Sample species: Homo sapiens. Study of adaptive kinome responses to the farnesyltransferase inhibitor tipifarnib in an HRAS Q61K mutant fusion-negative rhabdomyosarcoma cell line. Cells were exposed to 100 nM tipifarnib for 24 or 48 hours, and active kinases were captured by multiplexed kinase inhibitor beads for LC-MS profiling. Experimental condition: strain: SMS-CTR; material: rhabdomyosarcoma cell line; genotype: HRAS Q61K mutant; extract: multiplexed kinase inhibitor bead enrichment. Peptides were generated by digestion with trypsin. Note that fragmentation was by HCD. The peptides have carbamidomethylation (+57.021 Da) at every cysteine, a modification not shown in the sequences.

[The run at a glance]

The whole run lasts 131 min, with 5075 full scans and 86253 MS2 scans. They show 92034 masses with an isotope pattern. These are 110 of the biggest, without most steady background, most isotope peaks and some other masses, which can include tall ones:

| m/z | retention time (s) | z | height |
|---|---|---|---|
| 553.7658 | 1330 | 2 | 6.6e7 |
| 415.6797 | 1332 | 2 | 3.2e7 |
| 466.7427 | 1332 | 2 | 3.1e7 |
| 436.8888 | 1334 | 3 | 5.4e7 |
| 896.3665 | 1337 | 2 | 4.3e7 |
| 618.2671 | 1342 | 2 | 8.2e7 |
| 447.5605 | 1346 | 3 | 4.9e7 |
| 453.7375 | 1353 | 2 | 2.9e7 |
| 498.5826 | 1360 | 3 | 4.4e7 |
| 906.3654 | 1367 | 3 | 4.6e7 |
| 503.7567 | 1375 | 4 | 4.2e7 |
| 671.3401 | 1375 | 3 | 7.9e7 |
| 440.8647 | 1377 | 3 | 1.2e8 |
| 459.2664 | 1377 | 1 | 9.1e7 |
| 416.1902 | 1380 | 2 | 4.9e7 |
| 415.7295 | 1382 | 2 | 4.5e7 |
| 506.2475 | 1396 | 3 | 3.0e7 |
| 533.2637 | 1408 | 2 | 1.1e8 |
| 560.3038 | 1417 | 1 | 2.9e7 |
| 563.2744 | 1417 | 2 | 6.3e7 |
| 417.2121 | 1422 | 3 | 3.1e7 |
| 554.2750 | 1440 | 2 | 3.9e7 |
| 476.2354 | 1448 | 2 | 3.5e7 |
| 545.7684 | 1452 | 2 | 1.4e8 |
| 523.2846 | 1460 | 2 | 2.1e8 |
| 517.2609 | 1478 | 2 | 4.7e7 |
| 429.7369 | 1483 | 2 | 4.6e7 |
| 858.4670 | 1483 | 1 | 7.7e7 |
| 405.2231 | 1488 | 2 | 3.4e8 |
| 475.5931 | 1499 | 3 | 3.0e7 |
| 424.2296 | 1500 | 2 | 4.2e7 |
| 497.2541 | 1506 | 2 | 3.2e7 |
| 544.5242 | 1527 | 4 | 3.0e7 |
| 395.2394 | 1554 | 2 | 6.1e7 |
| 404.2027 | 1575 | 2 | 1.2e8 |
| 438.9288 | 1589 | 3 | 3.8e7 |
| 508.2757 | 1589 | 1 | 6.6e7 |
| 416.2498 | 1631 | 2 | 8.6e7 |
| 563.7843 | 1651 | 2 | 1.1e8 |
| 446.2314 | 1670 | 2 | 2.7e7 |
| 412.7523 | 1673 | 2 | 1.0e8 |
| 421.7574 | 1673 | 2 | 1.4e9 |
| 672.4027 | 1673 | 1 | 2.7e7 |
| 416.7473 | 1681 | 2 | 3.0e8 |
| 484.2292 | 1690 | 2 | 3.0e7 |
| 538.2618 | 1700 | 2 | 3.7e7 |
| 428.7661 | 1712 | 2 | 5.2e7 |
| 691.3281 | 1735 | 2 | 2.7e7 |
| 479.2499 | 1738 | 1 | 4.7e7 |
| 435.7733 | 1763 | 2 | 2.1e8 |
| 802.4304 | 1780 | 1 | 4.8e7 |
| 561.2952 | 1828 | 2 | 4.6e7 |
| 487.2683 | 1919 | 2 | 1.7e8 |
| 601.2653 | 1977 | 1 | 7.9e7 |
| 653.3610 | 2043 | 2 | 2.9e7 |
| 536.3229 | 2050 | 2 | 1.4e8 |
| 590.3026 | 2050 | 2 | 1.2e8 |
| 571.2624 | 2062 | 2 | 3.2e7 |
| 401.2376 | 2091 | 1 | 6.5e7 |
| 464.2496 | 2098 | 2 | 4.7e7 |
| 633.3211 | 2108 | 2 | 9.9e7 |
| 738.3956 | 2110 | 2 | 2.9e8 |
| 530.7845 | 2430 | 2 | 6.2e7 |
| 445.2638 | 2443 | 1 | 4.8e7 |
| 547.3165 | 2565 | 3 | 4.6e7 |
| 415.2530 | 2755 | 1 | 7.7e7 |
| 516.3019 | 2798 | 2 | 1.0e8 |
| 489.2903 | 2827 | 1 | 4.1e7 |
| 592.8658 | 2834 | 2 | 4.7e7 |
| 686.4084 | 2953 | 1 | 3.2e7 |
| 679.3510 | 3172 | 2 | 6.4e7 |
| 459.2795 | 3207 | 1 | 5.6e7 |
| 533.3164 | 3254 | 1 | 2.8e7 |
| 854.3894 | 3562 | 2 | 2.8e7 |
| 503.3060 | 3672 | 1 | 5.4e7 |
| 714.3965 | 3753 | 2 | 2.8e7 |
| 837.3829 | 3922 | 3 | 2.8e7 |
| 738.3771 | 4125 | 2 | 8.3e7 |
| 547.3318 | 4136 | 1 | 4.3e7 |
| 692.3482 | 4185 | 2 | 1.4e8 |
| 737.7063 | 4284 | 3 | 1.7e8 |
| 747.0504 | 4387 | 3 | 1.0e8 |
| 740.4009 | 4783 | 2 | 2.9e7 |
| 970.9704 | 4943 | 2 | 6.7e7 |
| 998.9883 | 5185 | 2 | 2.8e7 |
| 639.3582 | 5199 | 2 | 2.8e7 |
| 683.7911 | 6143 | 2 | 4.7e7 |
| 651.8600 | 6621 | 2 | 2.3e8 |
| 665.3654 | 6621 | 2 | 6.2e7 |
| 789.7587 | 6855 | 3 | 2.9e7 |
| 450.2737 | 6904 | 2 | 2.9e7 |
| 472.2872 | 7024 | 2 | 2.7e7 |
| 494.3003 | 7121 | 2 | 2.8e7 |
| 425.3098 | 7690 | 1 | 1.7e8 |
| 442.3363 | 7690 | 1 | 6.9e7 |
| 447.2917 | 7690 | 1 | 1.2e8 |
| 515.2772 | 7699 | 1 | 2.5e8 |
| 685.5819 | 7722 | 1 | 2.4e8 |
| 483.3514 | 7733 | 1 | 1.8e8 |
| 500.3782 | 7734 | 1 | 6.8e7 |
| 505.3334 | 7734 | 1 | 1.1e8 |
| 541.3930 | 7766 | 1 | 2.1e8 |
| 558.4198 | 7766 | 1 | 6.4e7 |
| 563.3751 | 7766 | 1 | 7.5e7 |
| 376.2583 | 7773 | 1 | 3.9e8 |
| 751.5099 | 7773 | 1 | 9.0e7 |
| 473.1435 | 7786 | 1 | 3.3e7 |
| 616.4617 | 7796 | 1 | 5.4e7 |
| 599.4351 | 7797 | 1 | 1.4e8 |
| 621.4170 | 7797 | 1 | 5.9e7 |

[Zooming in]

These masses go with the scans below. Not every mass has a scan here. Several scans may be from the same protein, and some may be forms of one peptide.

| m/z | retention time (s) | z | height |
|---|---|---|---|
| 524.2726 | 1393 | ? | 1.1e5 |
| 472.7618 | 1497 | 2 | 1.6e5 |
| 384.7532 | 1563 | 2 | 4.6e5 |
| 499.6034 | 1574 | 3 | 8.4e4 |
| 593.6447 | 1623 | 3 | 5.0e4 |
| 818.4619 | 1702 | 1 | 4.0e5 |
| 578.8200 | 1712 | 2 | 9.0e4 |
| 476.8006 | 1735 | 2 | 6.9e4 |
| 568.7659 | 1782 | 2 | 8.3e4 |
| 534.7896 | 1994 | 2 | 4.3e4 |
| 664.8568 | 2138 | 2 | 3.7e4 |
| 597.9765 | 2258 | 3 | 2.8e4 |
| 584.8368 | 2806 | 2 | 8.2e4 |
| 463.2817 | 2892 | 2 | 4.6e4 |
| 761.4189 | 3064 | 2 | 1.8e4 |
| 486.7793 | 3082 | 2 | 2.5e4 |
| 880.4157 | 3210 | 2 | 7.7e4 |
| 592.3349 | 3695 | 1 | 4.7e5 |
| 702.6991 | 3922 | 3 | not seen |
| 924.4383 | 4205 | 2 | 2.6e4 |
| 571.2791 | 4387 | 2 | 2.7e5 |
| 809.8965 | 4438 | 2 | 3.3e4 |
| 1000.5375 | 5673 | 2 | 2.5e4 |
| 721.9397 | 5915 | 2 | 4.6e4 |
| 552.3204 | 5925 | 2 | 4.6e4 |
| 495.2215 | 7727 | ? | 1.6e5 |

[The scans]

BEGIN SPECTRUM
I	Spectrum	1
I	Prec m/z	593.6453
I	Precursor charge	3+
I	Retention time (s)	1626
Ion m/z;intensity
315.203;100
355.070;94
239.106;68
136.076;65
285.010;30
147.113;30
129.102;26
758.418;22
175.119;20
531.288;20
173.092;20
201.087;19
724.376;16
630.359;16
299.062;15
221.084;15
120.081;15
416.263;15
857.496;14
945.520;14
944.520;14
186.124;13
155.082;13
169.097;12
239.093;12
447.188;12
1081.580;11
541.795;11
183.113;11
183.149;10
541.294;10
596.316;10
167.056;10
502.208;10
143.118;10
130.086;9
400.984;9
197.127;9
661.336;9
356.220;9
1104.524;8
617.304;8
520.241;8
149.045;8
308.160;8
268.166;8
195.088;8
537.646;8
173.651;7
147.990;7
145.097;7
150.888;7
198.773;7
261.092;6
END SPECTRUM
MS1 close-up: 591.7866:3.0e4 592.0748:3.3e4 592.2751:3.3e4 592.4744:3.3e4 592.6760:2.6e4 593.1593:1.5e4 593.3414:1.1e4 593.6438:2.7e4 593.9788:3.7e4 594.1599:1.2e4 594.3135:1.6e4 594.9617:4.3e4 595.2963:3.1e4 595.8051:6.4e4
Peak annotations:
y1 +R	175.119
y3 +QL	416.263
y4 +D	531.288
y5 +V	630.359
y6 +Q	758.418
y8 +SV	944.520
y9 +H	1081.580
y9++	541.294
b2 +EA	201.087
y10-H2O++	596.316
y12-H2O++	724.376
a2	173.092
y9++ isotope	541.795
y8 isotope	945.520
Putative peptide: EALQQQHSVQVDQLR (very high)
Protein: NF-kappa-B essential modulator (IKBKG, Q9Y6K9)

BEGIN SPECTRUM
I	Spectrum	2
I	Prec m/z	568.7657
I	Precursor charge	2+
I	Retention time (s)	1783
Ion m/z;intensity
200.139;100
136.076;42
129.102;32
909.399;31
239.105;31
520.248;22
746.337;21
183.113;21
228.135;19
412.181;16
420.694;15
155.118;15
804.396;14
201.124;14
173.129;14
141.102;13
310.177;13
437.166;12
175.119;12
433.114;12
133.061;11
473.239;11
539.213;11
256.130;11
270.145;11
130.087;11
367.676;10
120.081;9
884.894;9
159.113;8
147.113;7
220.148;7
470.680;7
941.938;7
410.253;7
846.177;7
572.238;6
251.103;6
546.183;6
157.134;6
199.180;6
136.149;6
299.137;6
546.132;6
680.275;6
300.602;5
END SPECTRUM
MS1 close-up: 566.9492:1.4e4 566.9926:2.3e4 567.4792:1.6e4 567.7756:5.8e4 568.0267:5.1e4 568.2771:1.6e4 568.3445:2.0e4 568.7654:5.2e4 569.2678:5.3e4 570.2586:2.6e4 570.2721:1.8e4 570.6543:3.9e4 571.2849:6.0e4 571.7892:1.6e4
Peak annotations:
y1 +K	147.113
y2 +Y	310.177
y3 +Y	473.239
y6 +SAD	746.337
y7 +Y	909.399
b2 +NI	228.135
y1-H2O	129.102
y1-NH3	130.087
a2	200.139
int(YSAD)	437.166
immonium Y	136.076
Putative peptide: NIYSADYYK (very high)
Protein: Muscle, skeletal receptor tyrosine-protein kinase (MUSK, O15146)

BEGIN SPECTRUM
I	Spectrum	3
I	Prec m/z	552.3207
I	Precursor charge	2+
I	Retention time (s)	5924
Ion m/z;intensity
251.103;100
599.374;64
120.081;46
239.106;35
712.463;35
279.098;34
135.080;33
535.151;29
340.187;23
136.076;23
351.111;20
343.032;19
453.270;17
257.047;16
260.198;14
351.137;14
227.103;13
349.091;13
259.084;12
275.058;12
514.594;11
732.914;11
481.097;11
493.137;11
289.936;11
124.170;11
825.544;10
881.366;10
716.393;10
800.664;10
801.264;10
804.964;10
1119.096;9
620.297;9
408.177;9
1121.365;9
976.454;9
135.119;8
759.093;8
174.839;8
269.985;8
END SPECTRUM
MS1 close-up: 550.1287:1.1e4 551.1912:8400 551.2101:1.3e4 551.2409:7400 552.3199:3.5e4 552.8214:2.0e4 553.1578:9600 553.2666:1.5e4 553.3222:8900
Peak annotations:
y2 +LK	260.198
y5 +PEL	599.374
y6 +L	712.463
y7 +I	825.544
b2 +DY	279.098
a2	251.103
int(LPE)	340.187
int(ILPE)	453.270
immonium Y	136.076
Putative peptide: DYILPELLK (very high)
Protein: Branched-chain alpha-ketoacid dehydrogenase kinase (BCKDK, O14874)

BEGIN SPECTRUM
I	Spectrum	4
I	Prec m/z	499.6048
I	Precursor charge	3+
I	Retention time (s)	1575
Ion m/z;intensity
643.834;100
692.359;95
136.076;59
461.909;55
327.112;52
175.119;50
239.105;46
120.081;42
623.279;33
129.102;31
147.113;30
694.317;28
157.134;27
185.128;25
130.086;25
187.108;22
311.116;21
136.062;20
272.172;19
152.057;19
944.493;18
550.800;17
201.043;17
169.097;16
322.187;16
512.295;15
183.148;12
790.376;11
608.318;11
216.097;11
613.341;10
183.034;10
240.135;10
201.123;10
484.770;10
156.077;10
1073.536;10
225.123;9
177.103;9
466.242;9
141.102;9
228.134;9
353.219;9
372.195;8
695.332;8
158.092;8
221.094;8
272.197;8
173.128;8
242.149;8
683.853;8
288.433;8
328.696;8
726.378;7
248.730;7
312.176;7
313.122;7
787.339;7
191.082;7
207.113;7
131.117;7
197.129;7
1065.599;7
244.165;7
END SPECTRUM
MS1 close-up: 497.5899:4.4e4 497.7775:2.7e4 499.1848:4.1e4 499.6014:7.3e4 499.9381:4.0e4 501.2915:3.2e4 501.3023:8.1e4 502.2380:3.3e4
Peak annotations:
y1 +R	175.119
y2 +H	312.176
y4 +SI	512.295
y5 +T	613.341
y8 +PSF	944.493
y9++ +R	550.800
y10++ +D	608.318
y11++ +A	643.834
y12++ +P	692.359
y12+++	461.909
y1-NH3	158.092
y6-NH3++	372.195
a2	183.148
immonium F	120.081
Putative peptide: LPADRPSFTSIHR (very high)
Protein: Muscle, skeletal receptor tyrosine-protein kinase (MUSK, O15146)

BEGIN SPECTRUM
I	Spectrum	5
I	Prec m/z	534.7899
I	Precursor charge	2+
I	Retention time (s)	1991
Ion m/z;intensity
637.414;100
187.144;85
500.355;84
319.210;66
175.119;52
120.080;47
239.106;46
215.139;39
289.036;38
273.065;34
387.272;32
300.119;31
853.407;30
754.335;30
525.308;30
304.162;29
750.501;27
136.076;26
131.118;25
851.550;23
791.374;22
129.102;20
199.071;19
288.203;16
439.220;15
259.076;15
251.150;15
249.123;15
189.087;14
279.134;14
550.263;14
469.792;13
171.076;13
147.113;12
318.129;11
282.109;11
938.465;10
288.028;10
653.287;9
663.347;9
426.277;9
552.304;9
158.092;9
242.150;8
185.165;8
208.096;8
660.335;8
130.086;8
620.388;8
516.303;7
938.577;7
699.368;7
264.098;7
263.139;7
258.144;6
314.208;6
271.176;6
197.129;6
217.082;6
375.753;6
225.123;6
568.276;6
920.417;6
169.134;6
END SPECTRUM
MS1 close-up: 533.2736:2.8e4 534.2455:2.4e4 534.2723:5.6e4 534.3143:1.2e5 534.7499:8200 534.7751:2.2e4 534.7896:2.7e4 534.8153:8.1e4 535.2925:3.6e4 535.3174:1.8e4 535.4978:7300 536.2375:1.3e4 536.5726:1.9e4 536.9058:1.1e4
Peak annotations:
y1 +K	147.113
y3 +YE	439.220
y4 +I	552.304
y5 +F	699.368
b2 +LQ	242.150
y1-H2O	129.102
y1-NH3	130.086
y2-H2O	258.144
y7-NH3	938.465
b2-NH3	225.123
immonium F	120.080
immonium Y	136.076
Putative peptide: LQQFIYEK (high)
Protein: Importin-11 (IPO11, Q9UI26)

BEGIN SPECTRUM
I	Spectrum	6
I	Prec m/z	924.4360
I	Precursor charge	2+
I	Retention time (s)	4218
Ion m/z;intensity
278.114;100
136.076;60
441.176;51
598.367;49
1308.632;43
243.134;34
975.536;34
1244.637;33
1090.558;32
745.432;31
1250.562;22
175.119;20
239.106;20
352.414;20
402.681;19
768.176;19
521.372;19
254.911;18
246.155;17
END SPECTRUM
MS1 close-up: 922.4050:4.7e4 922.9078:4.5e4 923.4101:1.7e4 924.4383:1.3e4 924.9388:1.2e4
Peak annotations:
y1 +R	175.119
y2 +A	246.155
y6	598.367
y7 +F	745.432
y9 +TE	975.536
y10 +D	1090.558
y12 +AM(ox)	1308.632
b2 +YN	278.114
b3 +Y	441.176
immonium Y	136.076
Putative peptide: YNYVAM(ox)DTEFPGVVAR (very high)
Protein: CCR4-NOT transcription complex subunit 7 (CNOT7, Q9UIV1)

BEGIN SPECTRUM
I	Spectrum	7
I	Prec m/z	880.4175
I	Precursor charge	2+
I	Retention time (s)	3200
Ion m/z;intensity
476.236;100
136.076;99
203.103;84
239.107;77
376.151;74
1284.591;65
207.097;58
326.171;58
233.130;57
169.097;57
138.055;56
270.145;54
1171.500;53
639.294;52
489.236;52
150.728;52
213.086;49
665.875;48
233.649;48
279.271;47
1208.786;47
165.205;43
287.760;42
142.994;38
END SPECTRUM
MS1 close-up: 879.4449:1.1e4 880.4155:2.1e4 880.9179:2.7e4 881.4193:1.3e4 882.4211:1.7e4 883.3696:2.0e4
Peak annotations:
y2 +TS	207.097
y5 +PAT	476.236
y6 +Y	639.294
b3 +LPD	326.171
b4 +Y	489.236
b10	1284.591
int(PAT)	270.145
int(PDY)	376.151
immonium Y	136.076
Putative peptide: LPDYKPYPM(ox)YPATTS (moderate)
Protein: Cyclin-dependent kinase 5 (CDK5, Q00535), if the peptide is right

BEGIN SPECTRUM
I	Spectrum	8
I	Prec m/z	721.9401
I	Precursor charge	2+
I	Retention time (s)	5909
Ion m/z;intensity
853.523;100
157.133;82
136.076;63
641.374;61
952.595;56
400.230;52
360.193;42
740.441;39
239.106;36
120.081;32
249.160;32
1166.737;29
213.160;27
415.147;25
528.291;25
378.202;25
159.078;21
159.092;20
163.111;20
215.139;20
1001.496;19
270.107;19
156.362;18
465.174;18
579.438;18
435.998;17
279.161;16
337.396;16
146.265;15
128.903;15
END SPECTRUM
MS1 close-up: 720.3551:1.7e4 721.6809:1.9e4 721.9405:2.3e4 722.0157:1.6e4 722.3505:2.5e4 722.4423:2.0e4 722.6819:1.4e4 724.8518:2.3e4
Peak annotations:
y3 +PQR	400.230
y4 +Q	528.291
y5 +L	641.374
y6 +V	740.441
y7 +L	853.523
y8 +V	952.595
y10 +TL	1166.737
b3 +LYT	378.202
b3-H2O	360.193
a2	249.160
int(LV)	213.160
int(TL)	215.139
immonium Y	136.076
Putative peptide: LYTLVLVLQPQR (very high)
Protein: Oxidized purine nucleoside triphosphate hydrolase (NUDT1, P36639)

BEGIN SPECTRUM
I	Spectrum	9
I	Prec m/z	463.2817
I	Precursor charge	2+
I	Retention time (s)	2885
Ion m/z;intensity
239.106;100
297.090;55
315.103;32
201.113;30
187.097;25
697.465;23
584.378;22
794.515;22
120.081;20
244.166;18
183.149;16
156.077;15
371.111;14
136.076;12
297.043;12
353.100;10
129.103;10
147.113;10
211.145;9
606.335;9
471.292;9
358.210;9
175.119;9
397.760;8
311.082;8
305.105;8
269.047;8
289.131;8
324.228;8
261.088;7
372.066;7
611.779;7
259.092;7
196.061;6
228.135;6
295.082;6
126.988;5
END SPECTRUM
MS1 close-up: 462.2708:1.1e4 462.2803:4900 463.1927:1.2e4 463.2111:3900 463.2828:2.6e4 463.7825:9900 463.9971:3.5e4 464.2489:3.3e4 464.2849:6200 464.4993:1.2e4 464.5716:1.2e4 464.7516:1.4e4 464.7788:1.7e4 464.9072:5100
Peak annotations:
y1 +K	147.113
y2 +P	244.166
y3 +N	358.210
y4 +L	471.292
y5 +L	584.378
y6 +L	697.465
y7 +P	794.515
y7++	397.760
y1-H2O	129.103
int(PLL)	324.228
Putative peptide: MPLLLNPK (very high)
Protein: Muscle, skeletal receptor tyrosine-protein kinase (MUSK, O15146)

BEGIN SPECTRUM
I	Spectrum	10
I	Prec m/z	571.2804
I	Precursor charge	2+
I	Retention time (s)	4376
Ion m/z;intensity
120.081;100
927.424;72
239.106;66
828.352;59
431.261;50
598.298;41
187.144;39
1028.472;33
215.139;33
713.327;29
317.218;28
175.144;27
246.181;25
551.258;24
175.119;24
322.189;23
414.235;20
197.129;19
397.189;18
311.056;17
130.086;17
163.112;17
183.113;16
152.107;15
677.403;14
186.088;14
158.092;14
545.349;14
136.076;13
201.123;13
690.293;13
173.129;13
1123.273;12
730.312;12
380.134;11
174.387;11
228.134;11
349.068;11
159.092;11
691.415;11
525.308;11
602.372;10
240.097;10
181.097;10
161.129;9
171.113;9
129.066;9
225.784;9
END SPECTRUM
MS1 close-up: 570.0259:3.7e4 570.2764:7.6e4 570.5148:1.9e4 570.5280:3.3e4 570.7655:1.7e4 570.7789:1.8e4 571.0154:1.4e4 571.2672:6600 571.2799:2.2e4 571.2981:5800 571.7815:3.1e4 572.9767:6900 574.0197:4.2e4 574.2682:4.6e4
Peak annotations:
y1 +R	175.119
y2 +F	322.189
y4 +FE	598.298
y5 +D	713.327
y6 +D	828.352
y7 +V	927.424
y8 +T	1028.472
b2 +LT	215.139
y1-NH3	158.092
b2-H2O	197.129
a2	187.144
int(TV-CO)	173.129
int(TV-H2O)	183.113
int(TV)	201.123
immonium F	120.081
Putative peptide: LTVDDFEFR (very high)
Protein: Importin-11 (IPO11, Q9UI26)

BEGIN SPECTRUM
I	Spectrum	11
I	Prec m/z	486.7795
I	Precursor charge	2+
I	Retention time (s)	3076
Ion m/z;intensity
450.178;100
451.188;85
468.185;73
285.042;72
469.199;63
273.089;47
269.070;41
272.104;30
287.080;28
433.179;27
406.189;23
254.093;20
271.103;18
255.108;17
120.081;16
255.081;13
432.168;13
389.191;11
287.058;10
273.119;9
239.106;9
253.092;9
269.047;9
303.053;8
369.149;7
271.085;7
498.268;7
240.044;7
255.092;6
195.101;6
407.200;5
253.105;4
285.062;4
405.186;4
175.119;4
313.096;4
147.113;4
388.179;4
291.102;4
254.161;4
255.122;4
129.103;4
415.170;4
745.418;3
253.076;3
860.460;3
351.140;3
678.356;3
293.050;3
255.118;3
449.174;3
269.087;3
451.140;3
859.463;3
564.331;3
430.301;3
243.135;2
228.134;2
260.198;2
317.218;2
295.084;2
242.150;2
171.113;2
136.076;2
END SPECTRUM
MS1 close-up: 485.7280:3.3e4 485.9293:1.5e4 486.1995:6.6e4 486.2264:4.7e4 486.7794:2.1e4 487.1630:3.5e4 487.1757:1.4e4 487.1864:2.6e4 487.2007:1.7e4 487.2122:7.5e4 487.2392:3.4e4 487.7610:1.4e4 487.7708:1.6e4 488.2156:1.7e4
Peak annotations:
y1 +K	147.113
y2 +I	260.198
y3 +G	317.218
y4 +L	430.301
y6 +EW	745.418
y7 +N	859.463
b2 +IN	228.134
y1-H2O	129.103
Putative peptide: INEWLGIK (high)
Protein: Phosphatidylinositol 3-kinase regulatory subunit beta (PIK3R2, O00459)

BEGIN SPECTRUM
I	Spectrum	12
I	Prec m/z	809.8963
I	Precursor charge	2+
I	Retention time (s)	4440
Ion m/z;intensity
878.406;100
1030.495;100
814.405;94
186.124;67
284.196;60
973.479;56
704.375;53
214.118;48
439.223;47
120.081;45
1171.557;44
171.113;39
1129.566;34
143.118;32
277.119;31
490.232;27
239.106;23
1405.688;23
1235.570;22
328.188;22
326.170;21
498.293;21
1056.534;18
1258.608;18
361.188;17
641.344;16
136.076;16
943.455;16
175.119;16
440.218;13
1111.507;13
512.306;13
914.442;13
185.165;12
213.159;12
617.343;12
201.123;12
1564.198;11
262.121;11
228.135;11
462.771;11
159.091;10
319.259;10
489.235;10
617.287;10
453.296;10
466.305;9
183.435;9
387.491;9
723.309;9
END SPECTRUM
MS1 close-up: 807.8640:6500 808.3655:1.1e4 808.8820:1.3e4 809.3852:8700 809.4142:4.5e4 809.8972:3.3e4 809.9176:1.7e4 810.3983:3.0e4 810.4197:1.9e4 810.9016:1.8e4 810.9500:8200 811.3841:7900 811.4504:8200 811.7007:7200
Peak annotations:
y1 +R	175.119
y5	617.343
y6 +S	704.375
y9 +PGD	973.479
y10 +G	1030.495
y11 +V	1129.566
y12 +E	1258.608
y13 +F	1405.688
b2 +NV	214.118
b3 +F	361.188
b4 +E	490.232
a2	186.124
immonium F	120.081
Putative peptide: NVFEVGPGDSPTFPR (very high)
Protein: Mitogen-activated protein kinase kinase kinase 11 (MAP3K11, Q16584)

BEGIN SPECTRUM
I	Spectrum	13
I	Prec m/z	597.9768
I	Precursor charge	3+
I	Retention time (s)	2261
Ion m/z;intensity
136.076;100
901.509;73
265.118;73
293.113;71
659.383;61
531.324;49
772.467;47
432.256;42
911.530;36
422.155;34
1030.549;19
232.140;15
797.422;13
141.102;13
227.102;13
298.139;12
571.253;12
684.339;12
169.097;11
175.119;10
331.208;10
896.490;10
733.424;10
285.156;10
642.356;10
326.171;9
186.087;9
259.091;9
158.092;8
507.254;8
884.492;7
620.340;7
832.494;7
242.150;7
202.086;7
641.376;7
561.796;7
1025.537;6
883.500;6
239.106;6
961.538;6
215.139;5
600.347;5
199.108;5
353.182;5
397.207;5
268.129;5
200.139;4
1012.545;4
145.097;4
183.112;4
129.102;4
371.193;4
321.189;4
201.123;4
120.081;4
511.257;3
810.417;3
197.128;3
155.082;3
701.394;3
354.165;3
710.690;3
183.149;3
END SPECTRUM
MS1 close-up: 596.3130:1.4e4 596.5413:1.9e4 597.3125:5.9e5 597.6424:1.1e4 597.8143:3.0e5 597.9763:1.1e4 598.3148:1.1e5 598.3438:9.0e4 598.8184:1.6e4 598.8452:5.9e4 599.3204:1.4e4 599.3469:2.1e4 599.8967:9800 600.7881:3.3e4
Peak annotations: none made
Putative peptide: no peptide assigned

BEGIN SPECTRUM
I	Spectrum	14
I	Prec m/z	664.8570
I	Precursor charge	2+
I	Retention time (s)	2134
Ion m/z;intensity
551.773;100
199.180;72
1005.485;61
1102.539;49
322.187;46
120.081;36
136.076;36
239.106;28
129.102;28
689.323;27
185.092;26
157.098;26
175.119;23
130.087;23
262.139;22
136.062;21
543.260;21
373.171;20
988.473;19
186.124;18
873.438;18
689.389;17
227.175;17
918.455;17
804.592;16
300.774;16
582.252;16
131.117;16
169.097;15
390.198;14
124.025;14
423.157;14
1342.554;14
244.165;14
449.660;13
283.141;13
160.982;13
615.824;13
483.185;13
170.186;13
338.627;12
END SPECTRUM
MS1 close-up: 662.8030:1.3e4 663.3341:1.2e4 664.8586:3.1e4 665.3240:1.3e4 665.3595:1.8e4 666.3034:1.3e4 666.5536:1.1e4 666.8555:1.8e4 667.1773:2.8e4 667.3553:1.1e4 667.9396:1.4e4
Peak annotations:
y2 +DK	262.139
y3 +Q	390.198
y6 +SVI	689.389
y8 +DN	918.455
y9 +S	1005.485
y10 +P	1102.539
y10++	551.773
b2 +LL	227.175
y1-H2O	129.102
y1-NH3	130.087
y3-NH3	373.171
y10-NH3++	543.260
a2	199.180
int(PS-CO)	157.098
int(PS)	185.092
Putative peptide: LLPSDNSVIQDK (very high)
Protein: Importin-11 (IPO11, Q9UI26)

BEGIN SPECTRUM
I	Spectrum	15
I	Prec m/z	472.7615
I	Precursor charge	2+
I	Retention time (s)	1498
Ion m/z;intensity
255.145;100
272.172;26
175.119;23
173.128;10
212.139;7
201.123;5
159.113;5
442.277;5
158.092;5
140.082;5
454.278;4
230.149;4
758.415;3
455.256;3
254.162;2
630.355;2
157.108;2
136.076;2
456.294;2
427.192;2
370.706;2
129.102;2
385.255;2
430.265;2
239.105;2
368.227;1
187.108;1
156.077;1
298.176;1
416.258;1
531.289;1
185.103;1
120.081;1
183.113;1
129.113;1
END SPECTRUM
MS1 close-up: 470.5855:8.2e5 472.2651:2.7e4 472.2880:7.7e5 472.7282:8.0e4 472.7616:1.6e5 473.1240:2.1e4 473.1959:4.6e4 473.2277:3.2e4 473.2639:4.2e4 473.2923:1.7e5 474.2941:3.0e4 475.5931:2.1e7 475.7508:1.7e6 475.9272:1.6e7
Relative to scan 1, this peptide measures about 834.41 Da lighter. Shared peaks include scan 1's y1, y3, y4, y5 and y6.
Peak annotations:
y1 +R	175.119
y3 +QL	416.258
y4 +D	531.289
y5 +V	630.355
y6 +Q	758.415
b2 +SV	187.108
y1-H2O	157.108
y1-NH3	158.092
y6-H2O++	370.706
a2	159.113
immonium R	129.113
Putative peptide: SVQVDQLR (very high)
Protein: NF-kappa-B essential modulator (IKBKG, Q9Y6K9)

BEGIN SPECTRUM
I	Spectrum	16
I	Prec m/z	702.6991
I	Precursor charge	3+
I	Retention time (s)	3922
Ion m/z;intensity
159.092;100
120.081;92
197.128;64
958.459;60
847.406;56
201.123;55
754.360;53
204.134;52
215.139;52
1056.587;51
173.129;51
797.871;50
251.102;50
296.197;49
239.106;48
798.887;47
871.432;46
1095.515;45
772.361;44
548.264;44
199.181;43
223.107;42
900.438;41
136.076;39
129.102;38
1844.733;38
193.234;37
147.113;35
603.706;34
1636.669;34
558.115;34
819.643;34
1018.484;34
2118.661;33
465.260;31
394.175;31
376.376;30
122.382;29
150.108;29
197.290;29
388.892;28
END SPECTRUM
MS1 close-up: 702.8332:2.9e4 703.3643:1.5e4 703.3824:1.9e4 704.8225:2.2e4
Peak annotations:
y7	772.361
y8 +V	871.432
y9 +S	958.459
y10 +H	1095.515
y10++	548.264
y14++	754.360
y15++ +S	797.871
y16++ +V	847.406
b2 +LS	201.123
b3-H2O	296.197
a2	173.129
Putative peptide: LSLVVSPDSIHSVAPENEGR (high)
Protein: Transmembrane protein 43 (TMEM43, Q9BTV4)

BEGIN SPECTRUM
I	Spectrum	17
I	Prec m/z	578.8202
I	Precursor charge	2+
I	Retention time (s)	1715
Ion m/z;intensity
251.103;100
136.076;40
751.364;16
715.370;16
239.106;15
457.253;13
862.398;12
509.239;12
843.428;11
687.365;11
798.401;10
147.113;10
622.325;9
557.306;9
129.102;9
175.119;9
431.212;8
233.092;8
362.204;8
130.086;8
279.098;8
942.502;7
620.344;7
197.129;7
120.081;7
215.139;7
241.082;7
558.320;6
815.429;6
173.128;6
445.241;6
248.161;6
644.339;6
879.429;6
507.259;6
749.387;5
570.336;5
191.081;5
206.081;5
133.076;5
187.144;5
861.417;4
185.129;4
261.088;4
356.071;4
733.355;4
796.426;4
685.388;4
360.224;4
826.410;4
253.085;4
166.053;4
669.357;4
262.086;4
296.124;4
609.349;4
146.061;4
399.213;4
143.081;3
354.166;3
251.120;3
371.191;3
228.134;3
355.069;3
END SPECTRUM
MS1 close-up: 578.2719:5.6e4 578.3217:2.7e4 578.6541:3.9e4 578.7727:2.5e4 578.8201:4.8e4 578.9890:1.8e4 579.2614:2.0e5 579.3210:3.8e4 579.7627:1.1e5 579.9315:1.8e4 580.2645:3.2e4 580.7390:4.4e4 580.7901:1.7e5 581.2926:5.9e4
Peak annotations:
y1 +R	175.119
y5	557.306
y6 +S	644.339
y7 +A	715.370
y8 +Q	843.428
y9 +V	942.502
b2 +IT	215.139
y8-NH3	826.410
b2-H2O	197.129
a2	187.144
Putative peptide: ITVQASPGLDR (high)
Protein: Mitogen-activated protein kinase kinase kinase 11 (MAP3K11, Q16584)
Probably mixed in: DYQELM(ox)NTK [z=2] - y1 147.113, y2 248.161, b2 279.098, y3 362.204, y4 509.239, y5 622.325, y6 751.364, y7 879.429

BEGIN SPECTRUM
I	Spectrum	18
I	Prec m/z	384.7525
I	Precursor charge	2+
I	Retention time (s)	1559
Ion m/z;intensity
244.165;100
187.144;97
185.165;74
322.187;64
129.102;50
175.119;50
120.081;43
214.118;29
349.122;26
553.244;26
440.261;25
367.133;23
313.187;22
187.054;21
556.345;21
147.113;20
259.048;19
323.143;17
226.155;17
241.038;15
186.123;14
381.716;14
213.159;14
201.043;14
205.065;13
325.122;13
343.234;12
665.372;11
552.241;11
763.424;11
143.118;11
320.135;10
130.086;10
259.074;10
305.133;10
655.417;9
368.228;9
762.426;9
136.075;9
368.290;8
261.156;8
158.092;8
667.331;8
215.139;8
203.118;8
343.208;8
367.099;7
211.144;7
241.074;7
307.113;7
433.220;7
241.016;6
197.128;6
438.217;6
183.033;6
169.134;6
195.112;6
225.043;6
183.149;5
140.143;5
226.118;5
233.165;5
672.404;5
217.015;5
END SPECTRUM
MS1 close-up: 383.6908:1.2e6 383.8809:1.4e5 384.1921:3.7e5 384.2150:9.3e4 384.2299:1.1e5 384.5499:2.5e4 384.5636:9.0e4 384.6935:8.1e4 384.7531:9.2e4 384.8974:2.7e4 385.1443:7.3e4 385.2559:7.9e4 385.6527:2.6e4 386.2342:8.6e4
Peak annotations:
y1 +K	147.113
y2 +P	244.165
y3 +V	343.234
y5 +NV	556.345
y6 +V	655.417
b2 +LV	213.159
y1-H2O	129.102
y1-NH3	130.086
y2-H2O	226.155
a2	185.165
int(VNV)	313.187
Putative peptide: LVNVVPK (very high)
Protein: Cyclin-dependent kinase 5 (CDK5, Q00535)

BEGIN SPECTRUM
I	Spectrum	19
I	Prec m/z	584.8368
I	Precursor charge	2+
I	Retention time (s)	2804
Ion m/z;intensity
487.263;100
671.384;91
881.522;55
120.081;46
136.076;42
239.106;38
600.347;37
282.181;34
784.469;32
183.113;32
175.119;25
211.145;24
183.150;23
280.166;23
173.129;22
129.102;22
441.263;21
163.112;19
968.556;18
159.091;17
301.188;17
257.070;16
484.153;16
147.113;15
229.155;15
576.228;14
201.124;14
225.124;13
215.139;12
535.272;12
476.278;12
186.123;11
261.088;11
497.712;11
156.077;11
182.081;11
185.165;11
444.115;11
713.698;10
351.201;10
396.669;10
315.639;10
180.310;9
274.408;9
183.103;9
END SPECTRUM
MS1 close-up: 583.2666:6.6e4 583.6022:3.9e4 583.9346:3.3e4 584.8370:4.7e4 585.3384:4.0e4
Peak annotations:
y1 +R	175.119
y4 +PSQ	487.263
y5 +L	600.347
y6 +A	671.384
y7 +L	784.469
y8 +P	881.522
y8++	441.263
y9 +S	968.556
b2 +LS	201.124
b2-H2O	183.113
a2	173.129
int(PL-CO)	183.150
int(PL)	211.145
int(PLA)	282.181
Putative peptide: LSSPLALPSQR (very high)
Protein: NF-kappa-B essential modulator (IKBKG, Q9Y6K9)

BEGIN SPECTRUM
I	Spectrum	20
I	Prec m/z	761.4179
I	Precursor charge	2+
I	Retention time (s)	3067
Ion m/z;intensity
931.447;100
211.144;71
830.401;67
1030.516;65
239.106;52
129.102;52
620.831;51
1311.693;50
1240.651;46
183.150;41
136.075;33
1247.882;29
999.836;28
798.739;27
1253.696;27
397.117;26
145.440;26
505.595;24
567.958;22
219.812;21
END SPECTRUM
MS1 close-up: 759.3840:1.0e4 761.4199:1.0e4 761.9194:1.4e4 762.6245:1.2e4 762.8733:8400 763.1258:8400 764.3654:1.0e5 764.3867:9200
Peak annotations:
y8	830.401
y9 +T	931.447
y10 +V	1030.516
y12 +PL	1240.651
y12++	620.831
y13 +A	1311.693
b2 +LP	211.144
a2	183.150
Putative peptide: LPAPLVTPEASAEAR (high)
Protein: Phosphatidylinositol 3-kinase regulatory subunit beta (PIK3R2, O00459)

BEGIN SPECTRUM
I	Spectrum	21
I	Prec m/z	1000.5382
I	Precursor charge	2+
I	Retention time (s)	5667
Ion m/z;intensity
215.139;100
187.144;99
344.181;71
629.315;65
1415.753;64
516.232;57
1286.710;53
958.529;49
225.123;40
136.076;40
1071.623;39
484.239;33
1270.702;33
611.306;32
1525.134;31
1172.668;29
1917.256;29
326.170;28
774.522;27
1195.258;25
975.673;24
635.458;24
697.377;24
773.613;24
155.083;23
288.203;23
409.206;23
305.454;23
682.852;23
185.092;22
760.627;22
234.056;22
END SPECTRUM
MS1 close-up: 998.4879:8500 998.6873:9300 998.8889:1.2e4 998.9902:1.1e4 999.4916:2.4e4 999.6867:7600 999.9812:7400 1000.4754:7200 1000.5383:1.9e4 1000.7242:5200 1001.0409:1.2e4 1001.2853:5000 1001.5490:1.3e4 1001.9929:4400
Peak annotations:
y2 +IR	288.203
y8	958.529
y9 +L	1071.623
y10 +T	1172.668
y11 +N	1286.710
y12 +E	1415.753
b2 +TI	215.139
b3 +E	344.181
b3-H2O	326.170
a2	187.144
Putative peptide: TIEIQENTLNSNLLEIR (very high)
Protein: Desmoglein-1 (DSG1, Q02413), a common contaminant

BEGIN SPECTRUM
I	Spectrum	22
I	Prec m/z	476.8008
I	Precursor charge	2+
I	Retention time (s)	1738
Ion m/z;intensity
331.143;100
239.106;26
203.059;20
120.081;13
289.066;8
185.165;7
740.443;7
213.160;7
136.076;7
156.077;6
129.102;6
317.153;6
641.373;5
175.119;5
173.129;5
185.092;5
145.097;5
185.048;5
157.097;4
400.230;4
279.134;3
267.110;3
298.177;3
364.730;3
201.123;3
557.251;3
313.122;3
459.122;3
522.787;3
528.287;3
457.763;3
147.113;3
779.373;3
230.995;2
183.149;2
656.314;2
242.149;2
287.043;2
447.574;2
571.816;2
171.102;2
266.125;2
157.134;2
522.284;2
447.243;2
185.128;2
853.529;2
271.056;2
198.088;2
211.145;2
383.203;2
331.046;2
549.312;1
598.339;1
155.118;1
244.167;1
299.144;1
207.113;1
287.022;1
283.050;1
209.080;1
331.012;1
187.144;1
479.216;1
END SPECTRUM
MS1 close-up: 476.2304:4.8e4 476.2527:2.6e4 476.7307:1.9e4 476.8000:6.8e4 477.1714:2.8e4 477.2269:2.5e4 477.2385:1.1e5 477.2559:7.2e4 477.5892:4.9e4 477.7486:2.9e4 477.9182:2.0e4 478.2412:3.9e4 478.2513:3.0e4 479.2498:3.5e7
Against scan 8, the neutral mass is about 490.28 Da lighter. Shared peaks include that scan's y3, y4, y5, y6 and y7.
Peak annotations:
y1 +R	175.119
y3 +PQ	400.230
y4 +Q	528.287
y5 +L	641.373
y6 +V	740.443
y7 +L	853.529
b2 +VL	213.160
y3-NH3	383.203
a2	185.165
Putative peptide: VLVLQPQR (high)
Protein: Oxidized purine nucleoside triphosphate hydrolase (NUDT1, P36639)

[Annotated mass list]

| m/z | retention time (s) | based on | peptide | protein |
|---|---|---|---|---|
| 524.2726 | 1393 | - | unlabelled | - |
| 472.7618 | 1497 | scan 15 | SVQVDQLR | IKBKG |
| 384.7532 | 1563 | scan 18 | LVNVVPK | CDK5 |
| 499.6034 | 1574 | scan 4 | LPADRPSFTSIHR | MUSK |
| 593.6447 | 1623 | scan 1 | EALQQQHSVQVDQLR | IKBKG |
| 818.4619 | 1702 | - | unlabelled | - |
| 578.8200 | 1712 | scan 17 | ITVQASPGLDR | MAP3K11 |
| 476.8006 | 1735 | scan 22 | VLVLQPQR | NUDT1 |
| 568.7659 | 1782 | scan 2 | NIYSADYYK | MUSK |
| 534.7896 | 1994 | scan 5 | LQQFIYEK | IPO11 |
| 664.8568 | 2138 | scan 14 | LLPSDNSVIQDK | IPO11 |
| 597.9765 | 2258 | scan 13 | unlabelled | - |
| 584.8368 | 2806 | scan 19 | LSSPLALPSQR | IKBKG |
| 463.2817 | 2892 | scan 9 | MPLLLNPK | MUSK |
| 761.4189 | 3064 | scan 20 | LPAPLVTPEASAEAR | PIK3R2 |
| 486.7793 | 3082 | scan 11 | INEWLGIK | PIK3R2 |
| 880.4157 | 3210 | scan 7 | LPDYKPYPM(ox)YPATTS (uncertain) | CDK5, if the peptide is right |
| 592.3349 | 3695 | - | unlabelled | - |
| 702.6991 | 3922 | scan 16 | LSLVVSPDSIHSVAPENEGR | TMEM43 |
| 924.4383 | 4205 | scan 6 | YNYVAM(ox)DTEFPGVVAR | CNOT7 |
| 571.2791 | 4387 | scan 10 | LTVDDFEFR | IPO11 |
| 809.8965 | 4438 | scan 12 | NVFEVGPGDSPTFPR | MAP3K11 |
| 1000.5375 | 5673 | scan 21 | TIEIQENTLNSNLLEIR | DSG1, a contaminant |
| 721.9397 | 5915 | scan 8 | LYTLVLVLQPQR | NUDT1 |
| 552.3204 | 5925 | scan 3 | DYILPELLK | BCKDK |
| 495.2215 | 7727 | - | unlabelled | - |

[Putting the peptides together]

- Scans 1, 15 and 19: 3 peptides of NF-kappa-B essential modulator (IKBKG, Q9Y6K9). These scans cover residues 189-203 and 375-385 of its 419 residues.
- Scans 2, 4 and 9: 3 peptides of Muscle, skeletal receptor tyrosine-protein kinase (MUSK, O15146). These scans cover residues 557-564, 749-757 and 842-854 of its 869 residues.
- Scans 5, 10 and 14: 3 peptides of Importin-11 (IPO11, Q9UI26). These scans cover residues 541-549, 855-866 and 933-940 of its 975 residues.
- Scans 8 and 22: 2 peptides of Oxidized purine nucleoside triphosphate hydrolase (NUDT1, P36639). These scans cover residues 6-17 of its 156 residues.
- Scans 11 and 20: 2 peptides of Phosphatidylinositol 3-kinase regulatory subunit beta (PIK3R2, O00459). These scans cover residues 181-195 and 591-598 of its 728 residues.
- Scans 12 and 17: 2 peptides of Mitogen-activated protein kinase kinase kinase 11 (MAP3K11, Q16584). These scans cover residues 502-512 and 515-529 of its 847 residues.